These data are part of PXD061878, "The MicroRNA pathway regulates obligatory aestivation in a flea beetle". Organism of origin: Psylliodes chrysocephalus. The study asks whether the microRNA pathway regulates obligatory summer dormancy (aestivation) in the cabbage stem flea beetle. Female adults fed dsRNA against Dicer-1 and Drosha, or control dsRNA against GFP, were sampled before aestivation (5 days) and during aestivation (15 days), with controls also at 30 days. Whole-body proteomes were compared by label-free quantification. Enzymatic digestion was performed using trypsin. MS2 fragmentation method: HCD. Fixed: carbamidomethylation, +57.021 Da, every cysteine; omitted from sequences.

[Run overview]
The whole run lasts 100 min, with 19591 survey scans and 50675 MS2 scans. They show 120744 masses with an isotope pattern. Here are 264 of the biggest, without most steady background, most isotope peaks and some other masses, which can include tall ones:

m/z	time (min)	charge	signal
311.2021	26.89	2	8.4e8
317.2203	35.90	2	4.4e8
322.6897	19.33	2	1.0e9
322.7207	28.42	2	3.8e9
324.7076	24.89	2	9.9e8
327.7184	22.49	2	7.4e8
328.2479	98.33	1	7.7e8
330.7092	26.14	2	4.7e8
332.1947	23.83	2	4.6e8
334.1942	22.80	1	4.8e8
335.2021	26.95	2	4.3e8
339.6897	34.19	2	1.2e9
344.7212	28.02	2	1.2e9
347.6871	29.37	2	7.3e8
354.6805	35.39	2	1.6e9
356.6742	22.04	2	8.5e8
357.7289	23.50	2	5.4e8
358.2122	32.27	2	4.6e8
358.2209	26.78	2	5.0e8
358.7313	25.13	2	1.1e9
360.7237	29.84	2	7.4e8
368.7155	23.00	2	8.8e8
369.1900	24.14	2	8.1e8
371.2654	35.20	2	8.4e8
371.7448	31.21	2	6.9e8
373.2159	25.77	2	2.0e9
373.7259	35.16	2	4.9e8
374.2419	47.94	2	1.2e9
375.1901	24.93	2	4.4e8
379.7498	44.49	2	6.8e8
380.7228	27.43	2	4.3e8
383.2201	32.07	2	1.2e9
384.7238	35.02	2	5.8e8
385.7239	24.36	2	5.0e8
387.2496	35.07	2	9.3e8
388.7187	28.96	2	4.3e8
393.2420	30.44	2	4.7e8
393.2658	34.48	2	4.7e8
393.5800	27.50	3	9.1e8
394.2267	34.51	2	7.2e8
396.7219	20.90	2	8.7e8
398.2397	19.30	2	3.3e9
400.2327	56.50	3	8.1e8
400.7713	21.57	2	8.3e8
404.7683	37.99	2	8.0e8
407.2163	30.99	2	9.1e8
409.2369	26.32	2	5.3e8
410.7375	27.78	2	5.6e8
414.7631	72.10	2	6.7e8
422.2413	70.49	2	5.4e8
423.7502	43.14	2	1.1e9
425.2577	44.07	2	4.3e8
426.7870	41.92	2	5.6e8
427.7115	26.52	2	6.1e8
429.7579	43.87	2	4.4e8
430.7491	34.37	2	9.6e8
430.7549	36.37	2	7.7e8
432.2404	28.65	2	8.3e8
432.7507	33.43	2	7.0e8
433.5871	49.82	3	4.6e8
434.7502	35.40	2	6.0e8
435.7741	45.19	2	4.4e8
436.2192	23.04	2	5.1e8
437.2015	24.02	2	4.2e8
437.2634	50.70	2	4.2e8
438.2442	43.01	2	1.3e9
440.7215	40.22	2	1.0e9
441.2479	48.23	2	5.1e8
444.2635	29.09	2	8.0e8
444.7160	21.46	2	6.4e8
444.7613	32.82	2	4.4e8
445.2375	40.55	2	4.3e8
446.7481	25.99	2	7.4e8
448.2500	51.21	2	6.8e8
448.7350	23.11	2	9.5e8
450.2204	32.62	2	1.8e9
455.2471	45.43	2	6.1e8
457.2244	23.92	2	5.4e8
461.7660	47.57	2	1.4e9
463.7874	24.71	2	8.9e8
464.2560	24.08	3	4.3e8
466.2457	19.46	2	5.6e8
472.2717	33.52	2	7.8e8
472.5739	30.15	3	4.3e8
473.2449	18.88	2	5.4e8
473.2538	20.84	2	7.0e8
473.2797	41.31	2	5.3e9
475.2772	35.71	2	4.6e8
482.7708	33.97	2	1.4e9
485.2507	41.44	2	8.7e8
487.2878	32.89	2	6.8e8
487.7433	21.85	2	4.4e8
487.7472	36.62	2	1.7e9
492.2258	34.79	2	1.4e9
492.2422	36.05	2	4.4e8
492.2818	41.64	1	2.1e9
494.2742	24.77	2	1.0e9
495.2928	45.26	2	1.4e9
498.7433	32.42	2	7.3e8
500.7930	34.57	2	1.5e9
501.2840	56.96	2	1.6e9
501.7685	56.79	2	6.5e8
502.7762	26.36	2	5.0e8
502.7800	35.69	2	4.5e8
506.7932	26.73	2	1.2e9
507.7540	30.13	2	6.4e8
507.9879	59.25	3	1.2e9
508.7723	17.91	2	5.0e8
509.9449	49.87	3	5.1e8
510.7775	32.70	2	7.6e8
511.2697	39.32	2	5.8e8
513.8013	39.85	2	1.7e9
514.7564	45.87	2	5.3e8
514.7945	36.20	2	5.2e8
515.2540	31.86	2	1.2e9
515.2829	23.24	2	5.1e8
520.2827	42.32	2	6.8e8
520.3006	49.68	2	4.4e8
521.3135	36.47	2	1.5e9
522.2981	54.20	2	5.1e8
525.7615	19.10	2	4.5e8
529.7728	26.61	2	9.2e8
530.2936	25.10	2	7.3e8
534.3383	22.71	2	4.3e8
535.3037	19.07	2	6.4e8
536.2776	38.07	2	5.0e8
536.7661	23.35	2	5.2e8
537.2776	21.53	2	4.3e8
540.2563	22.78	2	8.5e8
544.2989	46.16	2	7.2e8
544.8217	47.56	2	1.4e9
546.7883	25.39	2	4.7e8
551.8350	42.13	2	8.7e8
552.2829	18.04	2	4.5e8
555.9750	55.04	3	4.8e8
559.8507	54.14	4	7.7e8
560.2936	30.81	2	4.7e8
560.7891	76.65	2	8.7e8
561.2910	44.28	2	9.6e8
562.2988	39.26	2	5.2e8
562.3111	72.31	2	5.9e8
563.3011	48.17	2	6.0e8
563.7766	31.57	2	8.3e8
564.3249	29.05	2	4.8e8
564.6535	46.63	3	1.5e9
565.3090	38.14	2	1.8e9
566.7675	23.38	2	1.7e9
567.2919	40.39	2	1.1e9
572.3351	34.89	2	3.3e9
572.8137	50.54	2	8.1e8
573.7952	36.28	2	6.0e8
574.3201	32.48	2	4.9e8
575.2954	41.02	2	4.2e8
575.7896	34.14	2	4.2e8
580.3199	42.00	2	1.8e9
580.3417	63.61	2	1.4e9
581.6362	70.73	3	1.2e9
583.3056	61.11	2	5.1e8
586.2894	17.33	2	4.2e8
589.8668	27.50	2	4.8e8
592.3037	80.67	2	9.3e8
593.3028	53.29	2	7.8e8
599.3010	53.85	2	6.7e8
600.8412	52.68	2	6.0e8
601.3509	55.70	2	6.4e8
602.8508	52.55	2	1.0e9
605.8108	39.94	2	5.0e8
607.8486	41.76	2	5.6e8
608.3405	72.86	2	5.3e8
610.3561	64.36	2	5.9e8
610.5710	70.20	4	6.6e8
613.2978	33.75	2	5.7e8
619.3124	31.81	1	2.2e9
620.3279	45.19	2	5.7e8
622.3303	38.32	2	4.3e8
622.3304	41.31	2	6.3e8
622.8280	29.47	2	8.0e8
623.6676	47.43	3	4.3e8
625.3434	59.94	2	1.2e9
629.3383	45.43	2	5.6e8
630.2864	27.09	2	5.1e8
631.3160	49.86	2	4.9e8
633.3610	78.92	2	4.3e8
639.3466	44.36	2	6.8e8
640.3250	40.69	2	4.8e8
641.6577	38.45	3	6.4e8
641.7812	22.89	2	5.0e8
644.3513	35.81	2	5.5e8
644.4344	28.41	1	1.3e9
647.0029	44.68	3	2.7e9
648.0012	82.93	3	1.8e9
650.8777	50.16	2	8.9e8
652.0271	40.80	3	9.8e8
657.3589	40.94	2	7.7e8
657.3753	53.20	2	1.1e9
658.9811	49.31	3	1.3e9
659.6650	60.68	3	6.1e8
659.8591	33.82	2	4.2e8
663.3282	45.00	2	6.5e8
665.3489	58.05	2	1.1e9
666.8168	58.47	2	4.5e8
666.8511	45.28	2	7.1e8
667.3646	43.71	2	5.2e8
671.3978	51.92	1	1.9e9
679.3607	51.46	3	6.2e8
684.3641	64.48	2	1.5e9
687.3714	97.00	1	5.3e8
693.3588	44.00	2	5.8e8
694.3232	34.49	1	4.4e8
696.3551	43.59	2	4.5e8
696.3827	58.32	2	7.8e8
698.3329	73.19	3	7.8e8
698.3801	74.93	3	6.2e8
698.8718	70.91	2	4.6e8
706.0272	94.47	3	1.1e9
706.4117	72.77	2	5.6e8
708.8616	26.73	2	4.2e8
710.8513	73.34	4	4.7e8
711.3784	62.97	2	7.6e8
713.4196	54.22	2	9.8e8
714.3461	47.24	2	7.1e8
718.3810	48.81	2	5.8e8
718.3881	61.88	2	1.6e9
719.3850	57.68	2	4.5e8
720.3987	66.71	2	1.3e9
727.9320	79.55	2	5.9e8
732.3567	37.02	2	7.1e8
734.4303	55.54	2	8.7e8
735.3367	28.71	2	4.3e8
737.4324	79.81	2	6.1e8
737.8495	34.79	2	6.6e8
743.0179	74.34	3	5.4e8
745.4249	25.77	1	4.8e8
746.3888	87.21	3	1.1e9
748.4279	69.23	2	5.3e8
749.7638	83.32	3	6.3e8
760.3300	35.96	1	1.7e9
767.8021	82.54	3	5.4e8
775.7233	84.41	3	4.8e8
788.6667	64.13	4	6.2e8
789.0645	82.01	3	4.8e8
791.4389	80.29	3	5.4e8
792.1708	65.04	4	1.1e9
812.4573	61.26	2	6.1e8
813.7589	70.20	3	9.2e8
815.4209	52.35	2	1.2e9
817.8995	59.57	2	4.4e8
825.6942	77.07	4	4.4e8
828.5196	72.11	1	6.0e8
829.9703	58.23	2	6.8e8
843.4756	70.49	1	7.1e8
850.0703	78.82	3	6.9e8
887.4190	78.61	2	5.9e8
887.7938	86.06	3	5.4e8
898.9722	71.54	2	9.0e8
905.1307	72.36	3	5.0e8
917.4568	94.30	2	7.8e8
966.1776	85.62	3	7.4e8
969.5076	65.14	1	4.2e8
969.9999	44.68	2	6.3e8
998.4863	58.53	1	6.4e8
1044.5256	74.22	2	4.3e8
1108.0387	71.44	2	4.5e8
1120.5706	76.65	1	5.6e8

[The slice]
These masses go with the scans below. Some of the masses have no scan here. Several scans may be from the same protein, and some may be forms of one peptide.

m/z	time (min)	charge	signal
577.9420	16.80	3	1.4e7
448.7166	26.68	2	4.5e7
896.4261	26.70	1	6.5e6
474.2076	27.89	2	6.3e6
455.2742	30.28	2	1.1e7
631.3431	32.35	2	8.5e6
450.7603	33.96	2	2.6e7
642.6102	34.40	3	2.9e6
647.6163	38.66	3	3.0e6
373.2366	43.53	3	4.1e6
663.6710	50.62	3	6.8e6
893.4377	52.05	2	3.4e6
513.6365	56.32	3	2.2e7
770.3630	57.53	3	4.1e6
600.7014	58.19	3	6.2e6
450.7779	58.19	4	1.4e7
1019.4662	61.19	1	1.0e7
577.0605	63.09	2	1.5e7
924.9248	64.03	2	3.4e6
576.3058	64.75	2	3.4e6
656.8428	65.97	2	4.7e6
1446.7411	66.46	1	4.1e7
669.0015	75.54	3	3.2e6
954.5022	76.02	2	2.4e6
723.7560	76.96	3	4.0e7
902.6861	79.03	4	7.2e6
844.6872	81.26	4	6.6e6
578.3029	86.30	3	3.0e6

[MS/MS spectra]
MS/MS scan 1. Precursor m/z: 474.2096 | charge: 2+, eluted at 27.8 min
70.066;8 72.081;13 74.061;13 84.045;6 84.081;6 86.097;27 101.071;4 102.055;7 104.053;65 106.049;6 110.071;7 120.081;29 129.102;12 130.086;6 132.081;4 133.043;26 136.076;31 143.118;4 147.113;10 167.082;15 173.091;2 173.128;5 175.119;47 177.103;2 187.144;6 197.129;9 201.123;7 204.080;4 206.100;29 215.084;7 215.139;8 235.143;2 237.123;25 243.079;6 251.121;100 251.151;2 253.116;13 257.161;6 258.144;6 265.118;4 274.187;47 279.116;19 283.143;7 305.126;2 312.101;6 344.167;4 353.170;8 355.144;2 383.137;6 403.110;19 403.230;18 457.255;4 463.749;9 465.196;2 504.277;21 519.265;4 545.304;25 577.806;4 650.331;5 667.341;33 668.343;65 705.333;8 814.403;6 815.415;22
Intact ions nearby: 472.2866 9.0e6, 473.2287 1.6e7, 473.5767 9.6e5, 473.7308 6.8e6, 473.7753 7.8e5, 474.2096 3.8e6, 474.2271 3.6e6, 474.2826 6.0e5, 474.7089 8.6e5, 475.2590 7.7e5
Peak identities: y1 = 175.119; y2 = 274.187; y3 = 403.230; y5 = 545.304; y6 = 705.333; y6^2 = 353.170; b2 = 243.079; b3 = 403.110; y2-17 = 257.161; y6-18^2 = 344.167; a1 = 84.045; a2 = 215.084; imm(V) = 72.081; imm(Q) = 101.071; imm(E) = 102.055; imm(M) = 104.053; imm(C(cam)) = 133.043
Peptide candidates: {"(pyro)-QMCAAEVR": "fairly high, 95%"}
From: VWFC domain-containing protein (PSYICH_LOCUS3564, A0A9P0G9B8)

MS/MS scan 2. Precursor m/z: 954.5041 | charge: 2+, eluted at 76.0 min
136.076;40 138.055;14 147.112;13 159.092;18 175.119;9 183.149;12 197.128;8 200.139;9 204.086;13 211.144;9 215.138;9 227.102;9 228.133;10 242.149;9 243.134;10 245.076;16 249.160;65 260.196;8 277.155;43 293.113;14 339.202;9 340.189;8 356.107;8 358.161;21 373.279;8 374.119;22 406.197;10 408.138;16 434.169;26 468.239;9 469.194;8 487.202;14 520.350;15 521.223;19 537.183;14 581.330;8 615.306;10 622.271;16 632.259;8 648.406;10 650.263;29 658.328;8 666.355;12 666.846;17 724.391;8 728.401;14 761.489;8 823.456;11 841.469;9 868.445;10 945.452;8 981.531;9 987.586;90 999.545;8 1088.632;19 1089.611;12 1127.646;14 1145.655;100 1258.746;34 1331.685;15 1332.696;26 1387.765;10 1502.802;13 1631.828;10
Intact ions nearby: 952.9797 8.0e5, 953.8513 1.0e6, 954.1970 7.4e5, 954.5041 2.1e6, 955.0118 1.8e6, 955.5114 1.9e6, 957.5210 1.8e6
Peak identities: y1 = 147.112; y2 = 260.196; y3 = 373.279; y4 = 520.350; y5 = 648.406; y6 = 761.489; y8 = 987.586; y9 = 1088.632; y10 = 1145.655; y11 = 1258.746; y12 = 1387.765; y13 = 1502.802; y14 = 1631.828; b2 = 277.155; b3 = 406.197; b4 = 521.223; b5 = 650.263; y10-18 = 1127.646; b5-18 = 632.259; a2 = 249.160; a5 = 622.271; EI-28 internal = 215.138; PE internal = 227.102; IQ internal = 242.149; EI internal = 243.134; ED internal = 245.076; YE internal = 293.113; EDE-18 internal = 356.107; DEI internal = 358.161; EDE internal = 374.119; YED internal = 408.138; EDEI internal = 487.202; YEDE internal = 537.183; imm(Y) = 136.076
Peptide candidates: {"LYEDEIGTPEIQFLIK": "high, 99%"}
From: Peptide deformylase (PSYICH_LOCUS81, A0A9P0C7X7)

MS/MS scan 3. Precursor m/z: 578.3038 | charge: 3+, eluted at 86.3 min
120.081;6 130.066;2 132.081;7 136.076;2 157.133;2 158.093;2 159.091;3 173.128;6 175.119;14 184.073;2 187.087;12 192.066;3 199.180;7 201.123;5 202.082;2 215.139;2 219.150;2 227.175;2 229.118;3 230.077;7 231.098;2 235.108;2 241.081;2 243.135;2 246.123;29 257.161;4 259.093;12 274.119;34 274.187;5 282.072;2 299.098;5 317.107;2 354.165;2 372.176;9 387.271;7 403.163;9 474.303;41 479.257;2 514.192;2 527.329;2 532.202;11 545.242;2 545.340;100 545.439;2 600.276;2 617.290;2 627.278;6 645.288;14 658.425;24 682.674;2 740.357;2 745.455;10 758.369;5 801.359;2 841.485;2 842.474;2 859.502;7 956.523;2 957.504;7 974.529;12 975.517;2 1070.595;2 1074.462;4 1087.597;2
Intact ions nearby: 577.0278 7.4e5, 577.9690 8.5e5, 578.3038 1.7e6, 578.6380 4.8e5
Peak identities: y1 = 175.119; y2 = 274.187; y3 = 387.271; y4 = 474.303; y5 = 545.340; y6 = 658.425; y7 = 745.455; y8 = 859.502; y9 = 974.529; b2 = 274.119; b3 = 403.163; b4 = 532.202; b5 = 645.288; b6 = 758.369; y1-17 = 158.093; y2-17 = 257.161; y5-18 = 527.329; y8-18 = 841.485; y8-17 = 842.474; y9-18 = 956.523; y9-17 = 957.504; y9-17^2 = 479.257; b4-18 = 514.192; b5-18 = 627.278; b6-18 = 740.357; a2 = 246.123; a5 = 617.290; SL-28 internal = 173.128; NS-18 internal = 184.073; LI-28 internal = 199.180; SL internal = 201.123; NS internal = 202.082; EL-28 internal = 215.139; LI internal = 227.175; ID internal = 229.118; DN internal = 230.077; EE-28 internal = 231.098; EE-18 internal = 241.081; EL internal = 243.135; EE internal = 259.093; DNS-18 internal = 299.098; DNS internal = 317.107; EEL-18 internal = 354.165; EEL internal = 372.176; imm(W) = 159.091
Peptide candidates: {"SWEELIDNSLASLVR selected as M+1": "high, 99%"}
From: Kinesin-like protein (PSYICH_LOCUS826, A0A9P0CAY1)

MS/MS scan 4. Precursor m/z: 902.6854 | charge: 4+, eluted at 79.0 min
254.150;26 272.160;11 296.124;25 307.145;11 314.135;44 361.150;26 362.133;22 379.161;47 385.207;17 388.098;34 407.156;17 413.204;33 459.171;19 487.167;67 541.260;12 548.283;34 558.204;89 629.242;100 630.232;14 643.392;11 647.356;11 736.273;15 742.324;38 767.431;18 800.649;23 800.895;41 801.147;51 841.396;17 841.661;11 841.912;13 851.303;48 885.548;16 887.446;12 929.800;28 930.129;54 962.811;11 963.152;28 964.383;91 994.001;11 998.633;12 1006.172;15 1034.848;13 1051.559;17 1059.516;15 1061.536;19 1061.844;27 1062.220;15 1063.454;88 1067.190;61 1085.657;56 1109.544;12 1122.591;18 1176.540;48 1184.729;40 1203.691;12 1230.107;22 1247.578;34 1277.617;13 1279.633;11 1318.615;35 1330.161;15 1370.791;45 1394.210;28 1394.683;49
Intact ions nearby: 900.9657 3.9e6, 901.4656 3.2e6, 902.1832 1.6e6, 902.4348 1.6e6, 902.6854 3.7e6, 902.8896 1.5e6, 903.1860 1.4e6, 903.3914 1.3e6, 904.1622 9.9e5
Peak identities: y4 = 548.283; y5 = 647.356; y8 = 1051.559; y9 = 1122.591; y16^2 = 994.001; y17^2 = 1059.516; y20^2 = 1230.107; y21^2 = 1279.633; y22^2 = 1330.161; y24^2 = 1394.210; y24^3 = 929.800; y25^3 = 962.811; y27^3 = 1034.848; y28^3 = 1067.190; b4 = 407.156; a4 = 379.161; y24^3+i = 930.129; y25^3+i = 963.152
Peptide candidates: {"GDAYPSEVGATVNQVMHELNFSHAYQLVWQSK selected as M+2": "fairly high, 90%"}
From: Ferrochelatase (PSYICH_LOCUS4228, A0A9P0G699)

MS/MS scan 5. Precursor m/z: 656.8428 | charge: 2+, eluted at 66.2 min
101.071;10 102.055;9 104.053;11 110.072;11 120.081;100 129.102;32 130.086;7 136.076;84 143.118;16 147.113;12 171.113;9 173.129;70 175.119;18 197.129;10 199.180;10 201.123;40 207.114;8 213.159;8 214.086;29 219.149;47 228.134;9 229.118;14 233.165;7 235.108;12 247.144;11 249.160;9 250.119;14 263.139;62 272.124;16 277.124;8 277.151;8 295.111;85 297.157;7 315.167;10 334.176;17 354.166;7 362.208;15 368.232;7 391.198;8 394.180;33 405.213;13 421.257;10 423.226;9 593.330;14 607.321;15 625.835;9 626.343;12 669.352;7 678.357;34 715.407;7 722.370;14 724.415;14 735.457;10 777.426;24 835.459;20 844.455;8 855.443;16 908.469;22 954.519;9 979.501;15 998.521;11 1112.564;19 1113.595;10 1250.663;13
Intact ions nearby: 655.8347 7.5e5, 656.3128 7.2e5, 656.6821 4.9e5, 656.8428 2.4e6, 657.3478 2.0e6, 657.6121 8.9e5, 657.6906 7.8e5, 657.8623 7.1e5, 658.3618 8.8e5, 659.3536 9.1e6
Peak identities: y1 = 175.119; y3 = 421.257; y5 = 607.321; y6 = 678.357; y7 = 777.426; y8 = 908.469; y9 = 979.501; b2 = 171.113; b3 = 334.176; b4 = 405.213; a2 = 143.118; imm(M) = 104.053; imm(F) = 120.081; imm(Y) = 136.076
Peptide candidates: {"GIYAMVAADVFR": "fairly high, 95%"}
From: Kinesin-like protein (PSYICH_LOCUS826, A0A9P0CAY1)
Apparently also in the isolation window: SLNYLEGLFEK, charge 2, m/z 656.84; its peaks: y1 = 147.113; b2 = 201.123; b3 = 315.167; y3 = 423.226; y5 = 593.330; y6 = 722.370; y7 = 835.459; y8 = 998.521; y9 = 1112.564

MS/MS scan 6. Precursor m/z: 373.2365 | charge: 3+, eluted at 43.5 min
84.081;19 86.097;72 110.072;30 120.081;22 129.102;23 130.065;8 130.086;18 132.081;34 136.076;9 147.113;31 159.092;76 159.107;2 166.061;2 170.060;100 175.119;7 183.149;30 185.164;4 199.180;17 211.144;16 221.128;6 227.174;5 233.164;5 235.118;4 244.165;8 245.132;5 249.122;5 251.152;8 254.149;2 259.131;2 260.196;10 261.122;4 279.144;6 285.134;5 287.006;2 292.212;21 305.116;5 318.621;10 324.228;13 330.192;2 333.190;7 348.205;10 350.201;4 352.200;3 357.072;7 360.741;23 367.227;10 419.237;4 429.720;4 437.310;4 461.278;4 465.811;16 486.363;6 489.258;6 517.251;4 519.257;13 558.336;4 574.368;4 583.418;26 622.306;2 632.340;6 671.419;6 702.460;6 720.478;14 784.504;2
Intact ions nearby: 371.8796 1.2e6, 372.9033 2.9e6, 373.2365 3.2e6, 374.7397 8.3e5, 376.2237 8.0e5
Peak identities: y1 = 147.113; y2 = 260.196; y4 = 486.363; y5 = 583.418; y5^2 = 292.212; y6 = 720.478; y6^2 = 360.741; y8^2 = 465.811; y1-18 = 129.102; y1-17 = 130.086; prec-17^3 = 367.227; PI-28 internal = 183.149; LL-28 internal = 199.180; PI internal = 211.144; LL internal = 227.174; HP internal = 235.118; IH internal = 251.152; PLL internal = 324.228; PIH internal = 348.205; PLLI internal = 437.310; PIHPL internal = 558.336; PIHPLL internal = 671.419; imm(K-17) = 84.081; imm(L/I) = 86.097; imm(H) = 110.072; imm(W) = 159.092
Peptide candidates: {"WPIHPLLIK selected as M+1": "high, 99%"}
From: Ferrochelatase (PSYICH_LOCUS4228, A0A9P0G699)

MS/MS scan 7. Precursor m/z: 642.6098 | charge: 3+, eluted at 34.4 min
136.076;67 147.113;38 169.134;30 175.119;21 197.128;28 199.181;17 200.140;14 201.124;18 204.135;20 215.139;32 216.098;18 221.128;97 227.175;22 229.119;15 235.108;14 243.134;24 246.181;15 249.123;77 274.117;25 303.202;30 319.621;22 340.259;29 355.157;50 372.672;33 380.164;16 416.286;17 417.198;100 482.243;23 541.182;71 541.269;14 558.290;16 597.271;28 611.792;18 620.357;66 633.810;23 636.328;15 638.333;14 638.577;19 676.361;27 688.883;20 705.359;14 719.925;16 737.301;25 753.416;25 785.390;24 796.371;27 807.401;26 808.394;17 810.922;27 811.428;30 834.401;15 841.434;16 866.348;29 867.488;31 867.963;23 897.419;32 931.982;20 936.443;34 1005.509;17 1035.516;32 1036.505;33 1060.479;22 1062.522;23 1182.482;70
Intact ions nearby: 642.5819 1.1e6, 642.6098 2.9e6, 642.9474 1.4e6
Peak identities: y1 = 147.113; y2 = 246.181; y5 = 636.328; y6 = 796.371; y7 = 897.419; y8 = 1060.479; b5 = 541.182; b6^2 = 319.621; b7 = 737.301; b8 = 866.348; imm(Y) = 136.076
Peptide candidates: {"DGHACPVEYTCNFEVK": "high, 99%"}
From: a variant or close relative of VWFC domain-containing protein (PSYICH_LOCUS3564, A0A9P0G9B8)

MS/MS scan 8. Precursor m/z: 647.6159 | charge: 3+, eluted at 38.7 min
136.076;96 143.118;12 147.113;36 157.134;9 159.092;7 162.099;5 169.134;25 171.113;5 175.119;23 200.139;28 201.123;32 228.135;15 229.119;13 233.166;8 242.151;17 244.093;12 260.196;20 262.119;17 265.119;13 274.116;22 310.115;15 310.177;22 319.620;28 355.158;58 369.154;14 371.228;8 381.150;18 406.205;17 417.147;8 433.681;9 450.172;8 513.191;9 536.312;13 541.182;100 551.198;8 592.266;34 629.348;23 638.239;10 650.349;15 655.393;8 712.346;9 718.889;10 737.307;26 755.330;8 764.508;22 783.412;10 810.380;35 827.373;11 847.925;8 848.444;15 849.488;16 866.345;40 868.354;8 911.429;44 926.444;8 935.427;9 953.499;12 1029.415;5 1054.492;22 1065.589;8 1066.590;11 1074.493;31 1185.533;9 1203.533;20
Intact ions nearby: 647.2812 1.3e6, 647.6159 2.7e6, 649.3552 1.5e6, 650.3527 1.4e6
Peak identities: y1 = 147.113; y2 = 260.196; y4 = 536.312; y5 = 650.349; y6 = 810.380; y7 = 911.429; y8 = 1074.493; y9 = 1203.533; b3 = 310.115; b4 = 381.150; b5 = 541.182; b6 = 638.239; b6^2 = 319.620; b7 = 737.307; b7^2 = 369.154; b8 = 866.345; b8^2 = 433.681; b9 = 1029.415; y3-18 = 371.228; y9-18 = 1185.533; a5 = 513.191; VE-28 internal = 201.123; VE internal = 229.119; NF internal = 262.119; YT internal = 265.119; imm(Y) = 136.076
Peptide candidates: {"DGHACPVEYTCNFEIK selected as M+1": "high, 99%"}
From: VWFC domain-containing protein (PSYICH_LOCUS3564, A0A9P0G9B8)

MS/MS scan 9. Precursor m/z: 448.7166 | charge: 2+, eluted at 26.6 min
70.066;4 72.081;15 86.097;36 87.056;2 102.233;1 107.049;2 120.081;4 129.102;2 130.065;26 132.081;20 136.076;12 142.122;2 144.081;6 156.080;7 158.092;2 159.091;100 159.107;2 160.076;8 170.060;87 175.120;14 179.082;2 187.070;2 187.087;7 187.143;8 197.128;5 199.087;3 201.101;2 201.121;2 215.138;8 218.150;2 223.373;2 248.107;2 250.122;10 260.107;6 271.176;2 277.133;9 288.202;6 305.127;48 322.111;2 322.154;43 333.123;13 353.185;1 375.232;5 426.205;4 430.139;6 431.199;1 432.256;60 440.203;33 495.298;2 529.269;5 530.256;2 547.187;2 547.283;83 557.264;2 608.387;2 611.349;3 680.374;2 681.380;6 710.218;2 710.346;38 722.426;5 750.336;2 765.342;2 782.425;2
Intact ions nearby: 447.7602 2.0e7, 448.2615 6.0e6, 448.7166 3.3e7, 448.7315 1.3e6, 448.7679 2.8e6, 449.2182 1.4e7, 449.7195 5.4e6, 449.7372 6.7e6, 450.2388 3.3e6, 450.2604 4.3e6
Peak identities: y1 = 175.120; y2 = 288.202; y3 = 375.232; y4 = 432.256; y5 = 547.283; y6 = 710.346; y1-17 = 158.092; y2-17 = 271.176; y5-18 = 529.269; y5-17 = 530.256; a2 = 322.154; prec-17^2 = 440.203; imm(L/I) = 86.097; imm(Y) = 136.076; imm(W) = 159.091
Peptide candidates: {"WYDGSLR": "high, 99%"}
From: VWFC domain-containing protein (PSYICH_LOCUS3564, A0A9P0G9B8)

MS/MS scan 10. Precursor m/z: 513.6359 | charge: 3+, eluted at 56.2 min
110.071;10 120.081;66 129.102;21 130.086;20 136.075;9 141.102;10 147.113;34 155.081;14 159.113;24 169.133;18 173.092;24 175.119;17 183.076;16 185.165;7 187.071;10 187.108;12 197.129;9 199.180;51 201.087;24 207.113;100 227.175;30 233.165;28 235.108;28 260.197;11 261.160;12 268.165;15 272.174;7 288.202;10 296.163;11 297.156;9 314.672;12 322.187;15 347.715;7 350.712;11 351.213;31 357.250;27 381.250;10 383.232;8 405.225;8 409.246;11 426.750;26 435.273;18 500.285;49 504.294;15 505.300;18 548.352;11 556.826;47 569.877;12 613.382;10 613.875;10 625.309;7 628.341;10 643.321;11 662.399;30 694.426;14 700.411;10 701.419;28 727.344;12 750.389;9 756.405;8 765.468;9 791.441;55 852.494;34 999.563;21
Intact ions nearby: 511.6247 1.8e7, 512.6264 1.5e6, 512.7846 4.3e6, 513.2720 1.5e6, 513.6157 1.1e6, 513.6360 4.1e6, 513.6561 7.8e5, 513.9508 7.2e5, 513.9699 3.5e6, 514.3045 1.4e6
Peak identities: y1 = 147.113; y2 = 260.197; y3 = 357.250; y6 = 694.426; y6^2 = 347.715; y7 = 765.468; y7^2 = 383.232; y8 = 852.494; y8^2 = 426.750; y9 = 999.563; y9^2 = 500.285; y10^2 = 556.826; b2 = 201.087; y1-18 = 129.102; y1-17 = 130.086; b2-18 = 183.076; b3-18 = 296.163; b4-18 = 409.246; a2 = 173.092; imm(H) = 110.071; imm(F) = 120.081
Peptide candidates: {"EAIILFSAHSLPLK": "high, 99%"}
From: Ferrochelatase (PSYICH_LOCUS4228, A0A9P0G699)

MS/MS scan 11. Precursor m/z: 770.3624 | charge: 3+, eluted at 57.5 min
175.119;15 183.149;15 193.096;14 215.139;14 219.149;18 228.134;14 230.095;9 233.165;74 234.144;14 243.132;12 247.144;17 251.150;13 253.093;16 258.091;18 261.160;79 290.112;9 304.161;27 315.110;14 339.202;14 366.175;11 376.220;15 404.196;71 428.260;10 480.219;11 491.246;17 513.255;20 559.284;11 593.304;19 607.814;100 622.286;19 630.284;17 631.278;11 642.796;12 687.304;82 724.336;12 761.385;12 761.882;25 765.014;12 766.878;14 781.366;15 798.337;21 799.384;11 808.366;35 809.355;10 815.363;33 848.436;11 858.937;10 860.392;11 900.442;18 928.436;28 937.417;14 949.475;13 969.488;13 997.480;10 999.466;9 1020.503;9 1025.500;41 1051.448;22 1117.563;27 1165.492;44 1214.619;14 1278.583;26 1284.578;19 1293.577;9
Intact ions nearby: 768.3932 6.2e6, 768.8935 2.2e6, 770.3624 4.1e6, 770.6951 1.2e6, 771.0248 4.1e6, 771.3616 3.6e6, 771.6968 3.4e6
Peak identities: y1 = 175.119; y2 = 304.161; y5 = 630.284; y6 = 687.304; y7 = 815.363; y9 = 1025.500; y9^2 = 513.255; b2 = 253.093; b3 = 366.175; b4 = 480.219; b5 = 593.304; b7 = 781.366; b8 = 928.436; b9 = 999.466; b12 = 1284.578; b12^2 = 642.796; y7-17 = 798.337; y12-17 = 1293.577; a8 = 900.442; PLQ internal = 339.202
Peptide candidates: {"DHINLMGFAGNNPLQGPNDER": "high, 99%"}
From: Purine nucleoside phosphorylase (PSYICH_LOCUS2166, A0A9P0CKA0)

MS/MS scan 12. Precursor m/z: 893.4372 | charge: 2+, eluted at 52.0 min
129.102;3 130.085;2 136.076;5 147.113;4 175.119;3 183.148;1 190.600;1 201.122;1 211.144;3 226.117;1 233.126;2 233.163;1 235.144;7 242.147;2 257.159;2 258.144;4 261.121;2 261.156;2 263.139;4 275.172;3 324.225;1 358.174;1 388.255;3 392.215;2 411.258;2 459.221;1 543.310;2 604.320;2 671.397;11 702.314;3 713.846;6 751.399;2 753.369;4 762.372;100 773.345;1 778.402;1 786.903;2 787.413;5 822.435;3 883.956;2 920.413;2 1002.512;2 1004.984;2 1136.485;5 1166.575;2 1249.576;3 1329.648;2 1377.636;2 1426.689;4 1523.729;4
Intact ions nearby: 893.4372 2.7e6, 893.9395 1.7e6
Peak identities: y1 = 147.113; y2 = 275.172; y3 = 388.255; y6 = 751.399; y7 = 822.435; y10 = 1166.575; y12 = 1426.689; y12^2 = 713.846; y13 = 1523.729; y13^2 = 762.372; b2 = 263.139; y1-18 = 129.102; y1-17 = 130.085; y2-18 = 257.159; y2-17 = 258.144; y13-18^2 = 753.369; a2 = 235.144; PY internal = 261.121; PPY internal = 358.174; PPYT internal = 459.221; PPYTQD internal = 702.314; imm(Y) = 136.076
Peptide candidates: {"YVPPYTQDAFSELQK": "high, 99%"}
From: Ferrochelatase (PSYICH_LOCUS4228, A0A9P0G699)

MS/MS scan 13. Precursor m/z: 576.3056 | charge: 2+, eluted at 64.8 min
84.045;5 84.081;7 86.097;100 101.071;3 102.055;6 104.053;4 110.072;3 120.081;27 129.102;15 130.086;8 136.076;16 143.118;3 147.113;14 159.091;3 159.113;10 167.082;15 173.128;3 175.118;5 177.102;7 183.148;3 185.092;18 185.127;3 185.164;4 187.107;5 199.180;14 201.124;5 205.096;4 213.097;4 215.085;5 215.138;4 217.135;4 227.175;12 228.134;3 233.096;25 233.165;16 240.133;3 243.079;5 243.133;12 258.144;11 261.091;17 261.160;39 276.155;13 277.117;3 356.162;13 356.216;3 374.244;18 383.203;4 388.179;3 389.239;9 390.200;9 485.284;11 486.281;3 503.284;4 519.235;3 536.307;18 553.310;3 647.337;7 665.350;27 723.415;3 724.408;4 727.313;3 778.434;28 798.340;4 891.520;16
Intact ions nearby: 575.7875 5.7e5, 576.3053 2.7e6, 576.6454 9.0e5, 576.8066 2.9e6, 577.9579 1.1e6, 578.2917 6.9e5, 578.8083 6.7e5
Peak identities: y1 = 147.113; y2 = 276.155; y3 = 389.239; y4 = 536.307; y5 = 665.350; y6 = 778.434; y7 = 891.520; b2 = 261.091; y1-18 = 129.102; y1-17 = 130.086; y2-18 = 258.144; y5-18 = 647.337; b2-18 = 243.079; b3-18 = 356.162; a1 = 102.055; a2 = 233.096; LL-28 internal = 199.180; LE-28 internal = 215.138; LL internal = 227.175; FI-28 internal = 233.165; LE internal = 243.133; FI internal = 261.160; EF internal = 277.117; LLE internal = 356.216; LEF internal = 390.200; LLEF internal = 503.284; imm(E-18) = 84.045; imm(K-17) = 84.081; imm(L/I) = 86.097; imm(M) = 104.053; imm(F) = 120.081
Peptide candidates: {"EMLLEFIEK": "high, 99%"}
From: mRNA-capping enzyme (PSYICH_LOCUS5644, A0A9P0G9T1)

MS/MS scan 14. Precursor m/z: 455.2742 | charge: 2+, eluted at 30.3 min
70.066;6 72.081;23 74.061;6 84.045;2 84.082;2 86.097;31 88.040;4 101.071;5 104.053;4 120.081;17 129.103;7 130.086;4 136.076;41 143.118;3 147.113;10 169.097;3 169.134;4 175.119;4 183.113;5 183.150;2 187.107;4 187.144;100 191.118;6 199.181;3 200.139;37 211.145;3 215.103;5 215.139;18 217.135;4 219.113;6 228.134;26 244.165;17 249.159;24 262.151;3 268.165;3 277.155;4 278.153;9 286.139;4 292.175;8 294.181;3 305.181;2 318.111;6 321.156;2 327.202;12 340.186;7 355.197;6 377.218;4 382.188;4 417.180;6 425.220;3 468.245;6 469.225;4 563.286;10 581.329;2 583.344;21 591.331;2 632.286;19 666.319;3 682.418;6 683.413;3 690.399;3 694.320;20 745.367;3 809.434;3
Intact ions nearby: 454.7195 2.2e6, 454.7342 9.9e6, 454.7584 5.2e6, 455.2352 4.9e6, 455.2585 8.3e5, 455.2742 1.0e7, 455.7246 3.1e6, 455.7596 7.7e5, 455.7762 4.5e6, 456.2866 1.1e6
Peak identities: y1 = 147.113; y2 = 244.165; y5 = 583.344; y5^2 = 292.175; y6 = 682.418; b2 = 228.134; b3 = 327.202; y1-18 = 129.103; y1-17 = 130.086; y3-18 = 355.197; a2 = 200.139; PIE internal = 340.186; imm(P) = 70.066; imm(V) = 72.081; imm(E-18) = 84.045; imm(K-17) = 84.082; imm(L/I) = 86.097
Peptide candidates: {"NLVPIEPK": "fairly high, 90%"}
From: Purine nucleoside phosphorylase (PSYICH_LOCUS2166, A0A9P0CKA0)

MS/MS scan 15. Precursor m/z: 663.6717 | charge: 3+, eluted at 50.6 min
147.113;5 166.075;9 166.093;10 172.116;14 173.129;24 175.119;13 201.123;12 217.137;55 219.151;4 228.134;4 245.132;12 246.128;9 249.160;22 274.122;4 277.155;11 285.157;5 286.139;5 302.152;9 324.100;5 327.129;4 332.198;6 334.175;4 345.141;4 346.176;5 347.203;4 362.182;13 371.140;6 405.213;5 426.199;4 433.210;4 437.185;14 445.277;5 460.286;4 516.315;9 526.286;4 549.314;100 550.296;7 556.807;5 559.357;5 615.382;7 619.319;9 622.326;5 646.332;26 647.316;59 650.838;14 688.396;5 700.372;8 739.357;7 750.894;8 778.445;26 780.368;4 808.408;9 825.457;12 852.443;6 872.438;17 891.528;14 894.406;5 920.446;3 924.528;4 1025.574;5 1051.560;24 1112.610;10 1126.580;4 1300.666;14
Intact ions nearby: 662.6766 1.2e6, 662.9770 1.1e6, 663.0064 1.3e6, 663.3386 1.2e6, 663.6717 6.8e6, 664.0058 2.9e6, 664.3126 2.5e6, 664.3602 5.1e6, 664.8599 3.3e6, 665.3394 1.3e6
Peak identities: y1 = 175.119; y3 = 347.203; y4 = 460.286; y5 = 559.357; y6 = 688.396; y7 = 825.457; y8 = 924.528; y9 = 1025.574; y10 = 1112.610; y10^2 = 556.807; y11^2 = 622.326; y12 = 1300.666; y12^2 = 650.838; y13^2 = 700.372; y14^2 = 750.894; y15^2 = 808.408; y17^2 = 872.438; b2 = 245.132; b3 = 302.152; a2 = 217.137; GADT internal = 345.141
Peptide candidates: {"MLGADTVGMSTVHEVITAR selected as M+1": "high, 99%"}
From: Purine nucleoside phosphorylase (PSYICH_LOCUS2166, A0A9P0CKA0)

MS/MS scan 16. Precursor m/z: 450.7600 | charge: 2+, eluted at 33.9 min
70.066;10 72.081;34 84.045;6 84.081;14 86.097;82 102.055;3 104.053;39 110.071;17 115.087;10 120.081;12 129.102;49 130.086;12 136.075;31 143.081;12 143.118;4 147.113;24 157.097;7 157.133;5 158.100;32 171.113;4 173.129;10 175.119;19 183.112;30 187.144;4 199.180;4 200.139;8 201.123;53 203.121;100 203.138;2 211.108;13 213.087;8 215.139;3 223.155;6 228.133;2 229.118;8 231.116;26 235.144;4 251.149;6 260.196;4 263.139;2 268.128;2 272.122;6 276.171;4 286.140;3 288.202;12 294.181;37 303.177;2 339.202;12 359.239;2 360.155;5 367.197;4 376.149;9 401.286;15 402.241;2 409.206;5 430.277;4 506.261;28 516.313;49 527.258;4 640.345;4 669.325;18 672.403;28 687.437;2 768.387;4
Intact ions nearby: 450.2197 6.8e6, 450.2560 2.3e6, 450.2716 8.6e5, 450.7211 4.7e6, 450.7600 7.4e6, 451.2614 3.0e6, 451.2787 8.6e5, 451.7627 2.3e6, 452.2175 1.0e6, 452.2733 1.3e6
Peak identities: y1 = 175.119; y2 = 288.202; y3 = 401.286; y4 = 516.313; y6 = 672.403; b2 = 229.118; b3 = 286.140; b2-18 = 211.108; b3-18 = 268.128; b4-18 = 367.197; a1 = 102.055; a2 = 201.123; GVD internal = 272.122; imm(V) = 72.081; imm(E-18) = 84.045; imm(L/I) = 86.097
Peptide candidates: {"EVGVDIIR": "high, 99%"}
From: Ferrochelatase (PSYICH_LOCUS4228, A0A9P0G699)
Apparently also in the isolation window: MVYPDFK, charge 2, m/z 450.22; its peaks: y1 = 147.113; b2 = 231.116; y2 = 294.181; y3 = 409.206; y4 = 506.261; y5 = 669.325; y6 = 768.387

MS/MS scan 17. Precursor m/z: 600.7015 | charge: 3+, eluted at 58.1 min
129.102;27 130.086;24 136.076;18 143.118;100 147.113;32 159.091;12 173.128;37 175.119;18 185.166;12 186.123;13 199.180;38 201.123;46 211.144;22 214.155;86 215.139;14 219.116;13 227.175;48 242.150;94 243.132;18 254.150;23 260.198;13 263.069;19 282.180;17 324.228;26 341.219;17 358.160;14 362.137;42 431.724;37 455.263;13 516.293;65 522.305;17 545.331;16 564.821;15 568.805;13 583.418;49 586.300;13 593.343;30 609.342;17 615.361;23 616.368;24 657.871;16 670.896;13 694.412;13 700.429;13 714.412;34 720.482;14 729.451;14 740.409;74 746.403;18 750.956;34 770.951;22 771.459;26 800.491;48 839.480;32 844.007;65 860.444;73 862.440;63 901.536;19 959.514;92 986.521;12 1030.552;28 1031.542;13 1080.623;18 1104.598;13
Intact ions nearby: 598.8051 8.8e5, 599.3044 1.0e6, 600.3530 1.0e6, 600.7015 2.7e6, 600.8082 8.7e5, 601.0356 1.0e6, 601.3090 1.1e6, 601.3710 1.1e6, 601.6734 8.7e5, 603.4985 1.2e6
Peak identities: y1 = 147.113; y2 = 260.198; y5 = 583.418; y6 = 720.482; y11^2 = 694.412; y12^2 = 750.956; y13^2 = 800.491; y14^2 = 844.007; b2 = 201.123; b9 = 1080.623; b10^2 = 609.342; b11^2 = 657.871; b12^2 = 714.412; b13^2 = 770.951; y1-18 = 129.102; y1-17 = 130.086; b3-18 = 282.180; a2 = 173.128; PLL internal = 324.228; imm(W) = 159.091; b13^2+i = 771.459
Peptide candidates: {"LSVIDRWPIHPLLIK": "high, 99%"}
From: Ferrochelatase (PSYICH_LOCUS4228, A0A9P0G699)

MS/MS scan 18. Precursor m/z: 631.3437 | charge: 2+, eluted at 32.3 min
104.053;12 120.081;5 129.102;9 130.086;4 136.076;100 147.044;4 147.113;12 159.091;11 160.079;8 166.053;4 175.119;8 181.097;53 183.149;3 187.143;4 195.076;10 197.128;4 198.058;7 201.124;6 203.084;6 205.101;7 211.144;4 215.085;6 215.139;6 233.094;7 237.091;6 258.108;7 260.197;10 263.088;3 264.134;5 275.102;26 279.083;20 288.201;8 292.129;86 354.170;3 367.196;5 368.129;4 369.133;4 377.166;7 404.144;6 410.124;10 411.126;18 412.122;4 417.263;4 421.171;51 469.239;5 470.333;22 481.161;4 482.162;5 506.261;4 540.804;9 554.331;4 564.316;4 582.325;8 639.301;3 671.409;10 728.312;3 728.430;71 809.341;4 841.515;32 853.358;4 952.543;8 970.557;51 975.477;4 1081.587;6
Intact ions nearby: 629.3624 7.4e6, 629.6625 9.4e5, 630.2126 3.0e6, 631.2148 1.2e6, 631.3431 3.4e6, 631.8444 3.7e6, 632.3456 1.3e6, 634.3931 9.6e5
Peak identities: y1 = 147.113; y2 = 260.197; y4 = 470.333; y7 = 671.409; y8 = 728.430; y9 = 841.515; y10 = 970.557; b2 = 292.129; b3 = 421.171; y1-18 = 129.102; y1-17 = 130.086; y10-18 = 952.543; y11-17 = 1081.587; y11-18^2 = 540.804; b2-17 = 275.102; b3-17 = 404.144; a2 = 264.134; PI-28 internal = 183.149; PI internal = 211.144; QE internal = 258.108; imm(Y) = 136.076
Peptide candidates: {"YQEIGGGSPILK": "high, 99%"}
From: Ferrochelatase (PSYICH_LOCUS4228, A0A9P0G699)

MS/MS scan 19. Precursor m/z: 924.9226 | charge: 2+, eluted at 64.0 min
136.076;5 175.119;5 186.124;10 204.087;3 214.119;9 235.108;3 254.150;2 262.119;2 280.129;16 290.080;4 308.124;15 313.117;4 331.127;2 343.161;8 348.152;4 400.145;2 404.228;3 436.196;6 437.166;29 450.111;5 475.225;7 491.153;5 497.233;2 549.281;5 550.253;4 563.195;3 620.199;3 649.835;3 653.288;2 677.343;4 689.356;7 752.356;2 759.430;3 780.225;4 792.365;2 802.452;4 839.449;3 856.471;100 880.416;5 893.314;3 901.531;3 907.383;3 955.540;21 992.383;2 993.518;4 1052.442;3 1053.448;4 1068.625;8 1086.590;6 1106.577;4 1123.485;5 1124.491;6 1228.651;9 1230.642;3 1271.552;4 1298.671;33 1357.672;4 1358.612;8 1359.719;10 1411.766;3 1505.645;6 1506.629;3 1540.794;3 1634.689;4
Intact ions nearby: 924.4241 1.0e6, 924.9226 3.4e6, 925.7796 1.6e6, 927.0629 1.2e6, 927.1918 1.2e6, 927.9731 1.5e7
Peak identities: y1 = 175.119; y3 = 436.196; y4 = 549.281; y7 = 856.471; y8 = 955.540; y9 = 1068.625; y10 = 1228.651; b3 = 331.127; b4 = 491.153; b5 = 620.199; b6 = 780.225; b7 = 893.314; b8 = 992.383; y7-17 = 839.449; b3-18 = 313.117; CEC internal = 450.111; CECI internal = 563.195
Peptide candidates: {"DSQCECIVPPLLTCR selected as M+1": "high, 99%"}
From: VWFC domain-containing protein (PSYICH_LOCUS3564, A0A9P0G9B8)

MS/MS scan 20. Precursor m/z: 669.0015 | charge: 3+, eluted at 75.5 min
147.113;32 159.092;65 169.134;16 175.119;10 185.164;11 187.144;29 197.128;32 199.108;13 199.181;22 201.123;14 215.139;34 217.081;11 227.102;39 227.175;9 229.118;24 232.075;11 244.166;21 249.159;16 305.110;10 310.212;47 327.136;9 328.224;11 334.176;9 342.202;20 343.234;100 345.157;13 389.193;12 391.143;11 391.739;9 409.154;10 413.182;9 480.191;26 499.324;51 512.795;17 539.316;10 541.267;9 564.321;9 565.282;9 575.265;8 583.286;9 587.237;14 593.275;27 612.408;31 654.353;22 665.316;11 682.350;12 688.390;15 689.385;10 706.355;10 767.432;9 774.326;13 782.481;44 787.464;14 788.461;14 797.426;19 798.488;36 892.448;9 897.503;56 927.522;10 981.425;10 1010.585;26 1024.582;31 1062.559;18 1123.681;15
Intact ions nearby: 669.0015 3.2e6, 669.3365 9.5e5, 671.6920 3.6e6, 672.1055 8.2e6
Peak identities: y1 = 147.113; y3 = 343.234; y5 = 499.324; y6 = 612.408; y7 = 798.488; y8 = 927.522; y9 = 1024.582; y9^2 = 512.795; b3 = 409.154; b4 = 480.191; b5 = 593.275; b6 = 706.355; b8 = 981.425; b3-18 = 391.143; b5-18 = 575.265; a5 = 565.282; ILD internal = 342.202; CAI internal = 345.157; PEW internal = 413.182; PEWLG internal = 583.286; imm(W) = 159.092
Peptide candidates: {"FTCAILDCPEWLGVPVK": "high, 99%"}
From: VWFC domain-containing protein (PSYICH_LOCUS3564, A0A9P0G9B8)

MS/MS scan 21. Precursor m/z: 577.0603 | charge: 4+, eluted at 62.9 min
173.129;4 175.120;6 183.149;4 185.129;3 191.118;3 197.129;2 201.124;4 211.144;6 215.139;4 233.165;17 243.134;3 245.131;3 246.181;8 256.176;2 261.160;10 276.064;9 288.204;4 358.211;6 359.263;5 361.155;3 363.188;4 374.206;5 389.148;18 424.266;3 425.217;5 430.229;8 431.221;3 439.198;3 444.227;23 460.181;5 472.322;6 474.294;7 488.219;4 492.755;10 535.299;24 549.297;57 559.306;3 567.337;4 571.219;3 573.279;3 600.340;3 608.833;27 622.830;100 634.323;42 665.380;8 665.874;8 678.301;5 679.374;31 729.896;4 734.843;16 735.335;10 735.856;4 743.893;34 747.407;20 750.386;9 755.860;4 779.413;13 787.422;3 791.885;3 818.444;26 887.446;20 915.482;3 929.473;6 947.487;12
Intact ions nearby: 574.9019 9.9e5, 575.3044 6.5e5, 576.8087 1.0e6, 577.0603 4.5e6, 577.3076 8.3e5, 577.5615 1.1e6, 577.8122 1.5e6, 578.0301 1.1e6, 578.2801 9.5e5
Peak identities: y2 = 246.181; y3 = 359.263; y4 = 474.294; y5 = 634.323; y6 = 747.407; y6^2 = 374.206; y7 = 818.444; y8 = 947.487; b2 = 256.176; b4 = 424.266; b5^2 = 261.160; b7 = 750.386; b8 = 887.446; b8^2 = 444.227; b9^2 = 492.755; b10^2 = 549.297; b11^2 = 622.830; b12^2 = 679.374; b13^2 = 743.893; b14^2 = 779.413; y8-18 = 929.473; PL-28 internal = 183.149; AL internal = 185.129; VP internal = 197.129; PL internal = 211.144; IE-28 internal = 215.139; IE internal = 243.134; CD internal = 276.064; PLF internal = 358.211; LCD internal = 389.148; CDIV internal = 488.219; PLFIE internal = 600.340
Peptide candidates: {"RVPAPNDHPLFIEALCDIVK selected as M+1": "high, 99%"}
From: Ferrochelatase (PSYICH_LOCUS4228, A0A9P0G699)

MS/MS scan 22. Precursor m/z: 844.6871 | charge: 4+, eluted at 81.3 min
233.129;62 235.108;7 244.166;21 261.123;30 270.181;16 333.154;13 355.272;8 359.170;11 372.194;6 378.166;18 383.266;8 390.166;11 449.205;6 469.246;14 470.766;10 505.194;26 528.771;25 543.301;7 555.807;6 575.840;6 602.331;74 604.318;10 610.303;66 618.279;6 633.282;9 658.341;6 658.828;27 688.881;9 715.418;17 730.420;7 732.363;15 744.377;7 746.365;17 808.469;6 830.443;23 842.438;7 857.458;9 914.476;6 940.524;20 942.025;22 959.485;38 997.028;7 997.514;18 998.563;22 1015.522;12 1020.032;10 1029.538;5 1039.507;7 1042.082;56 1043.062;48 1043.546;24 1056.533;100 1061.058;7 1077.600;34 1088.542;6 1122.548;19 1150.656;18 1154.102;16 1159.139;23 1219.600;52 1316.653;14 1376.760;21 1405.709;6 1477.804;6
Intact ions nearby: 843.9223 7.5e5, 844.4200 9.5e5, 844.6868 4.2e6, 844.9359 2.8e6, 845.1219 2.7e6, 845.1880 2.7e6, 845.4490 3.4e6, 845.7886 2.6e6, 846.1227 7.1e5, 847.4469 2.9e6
Peak identities: y2 = 244.166; y5 = 602.331; y6 = 715.418; y7 = 830.443; y8 = 959.485; y9 = 1122.548; y10 = 1219.600; y10^2 = 610.303; b3 = 270.181; b4 = 383.266; b5 = 543.301; b8 = 744.377; b9 = 857.458; b10 = 914.476; b11 = 1015.522; y11-17^2 = 658.341; a4 = 355.272; PNF internal = 359.170; PYE internal = 390.166; PYED internal = 505.194; PYEDI internal = 618.279
Peptide candidates: {"VGIICGSGLGTLADALDDKIAIPYEDIPNFPK selected as M+3": "fairly high, 90%"}
From: a variant or close relative of Purine nucleoside phosphorylase (PSYICH_LOCUS2166, A0A9P0CKA0)

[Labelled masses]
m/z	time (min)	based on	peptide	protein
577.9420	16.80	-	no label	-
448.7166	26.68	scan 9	WYDGSLR	VWFC domain-containing protein (A0A9P0G9B8)
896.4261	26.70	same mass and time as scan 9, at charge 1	WYDGSLR	VWFC domain-containing protein (A0A9P0G9B8)
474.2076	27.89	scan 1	(pyro)-QMCAAEVR	VWFC domain-containing protein (A0A9P0G9B8)
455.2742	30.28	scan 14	NLVPIEPK	Purine nucleoside phosphorylase (A0A9P0CKA0)
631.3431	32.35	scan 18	YQEIGGGSPILK	Ferrochelatase (A0A9P0G699)
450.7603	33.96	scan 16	EVGVDIIR	Ferrochelatase (A0A9P0G699)
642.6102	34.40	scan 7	DGHACPVEYTCNFEVK	a variant or close relative of VWFC domain-containing protein (A0A9P0G9B8)
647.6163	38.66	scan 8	DGHACPVEYTCNFEIK selected as M+1	VWFC domain-containing protein (A0A9P0G9B8)
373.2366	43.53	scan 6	WPIHPLLIK selected as M+1	Ferrochelatase (A0A9P0G699)
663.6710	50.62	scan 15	MLGADTVGMSTVHEVITAR selected as M+1	Purine nucleoside phosphorylase (A0A9P0CKA0)
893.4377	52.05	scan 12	YVPPYTQDAFSELQK	Ferrochelatase (A0A9P0G699)
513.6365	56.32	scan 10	EAIILFSAHSLPLK	Ferrochelatase (A0A9P0G699)
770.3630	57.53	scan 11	DHINLMGFAGNNPLQGPNDER	Purine nucleoside phosphorylase (A0A9P0CKA0)
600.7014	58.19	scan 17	LSVIDRWPIHPLLIK	Ferrochelatase (A0A9P0G699)
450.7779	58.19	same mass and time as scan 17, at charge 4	LSVIDRWPIHPLLIK	Ferrochelatase (A0A9P0G699)
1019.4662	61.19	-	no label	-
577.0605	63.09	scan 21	RVPAPNDHPLFIEALCDIVK selected as M+1	Ferrochelatase (A0A9P0G699)
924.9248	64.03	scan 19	DSQCECIVPPLLTCR selected as M+1	VWFC domain-containing protein (A0A9P0G9B8)
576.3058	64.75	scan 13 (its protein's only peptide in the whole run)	EMLLEFIEK	mRNA-capping enzyme (A0A9P0G9T1) (rests on one peptide)
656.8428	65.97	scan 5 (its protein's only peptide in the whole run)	GIYAMVAADVFR	Kinesin-like protein (A0A9P0CAY1) (rests on one peptide)
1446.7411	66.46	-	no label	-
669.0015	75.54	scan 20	FTCAILDCPEWLGVPVK	VWFC domain-containing protein (A0A9P0G9B8)
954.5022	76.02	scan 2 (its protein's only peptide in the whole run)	LYEDEIGTPEIQFLIK	Peptide deformylase (A0A9P0C7X7) (rests on one peptide)
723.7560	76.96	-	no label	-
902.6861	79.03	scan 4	GDAYPSEVGATVNQVMHELNFSHAYQLVWQSK selected as M+2	Ferrochelatase (A0A9P0G699)
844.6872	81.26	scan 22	VGIICGSGLGTLADALDDKIAIPYEDIPNFPK selected as M+3	a variant or close relative of Purine nucleoside phosphorylase (A0A9P0CKA0)
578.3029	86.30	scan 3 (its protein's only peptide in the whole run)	SWEELIDNSLASLVR selected as M+1	Kinesin-like protein (A0A9P0CAY1) (rests on one peptide)

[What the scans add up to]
- Scans 1, 7, 8, 9, 19 and 20: 6 peptides of VWFC domain-containing protein (PSYICH_LOCUS3564, A0A9P0G9B8) or of its close relatives.
- Scans 3 and 5: 2 peptides of Kinesin-like protein (PSYICH_LOCUS826, A0A9P0CAY1). These scans cover residues 337-348 and 648-662 of its 688 residues.
- Scans 4, 6, 10, 12, 16, 17, 18 and 21: 8 peptides of Ferrochelatase (PSYICH_LOCUS4228, A0A9P0G699). These scans cover residues 94-105, 136-150, 192-206, 226-239, 244-275 and 330-357 of its 395 residues.
- Scans 11, 14, 15 and 22: 4 peptides of Purine nucleoside phosphorylase (PSYICH_LOCUS2166, A0A9P0CKA0) or of its close relatives.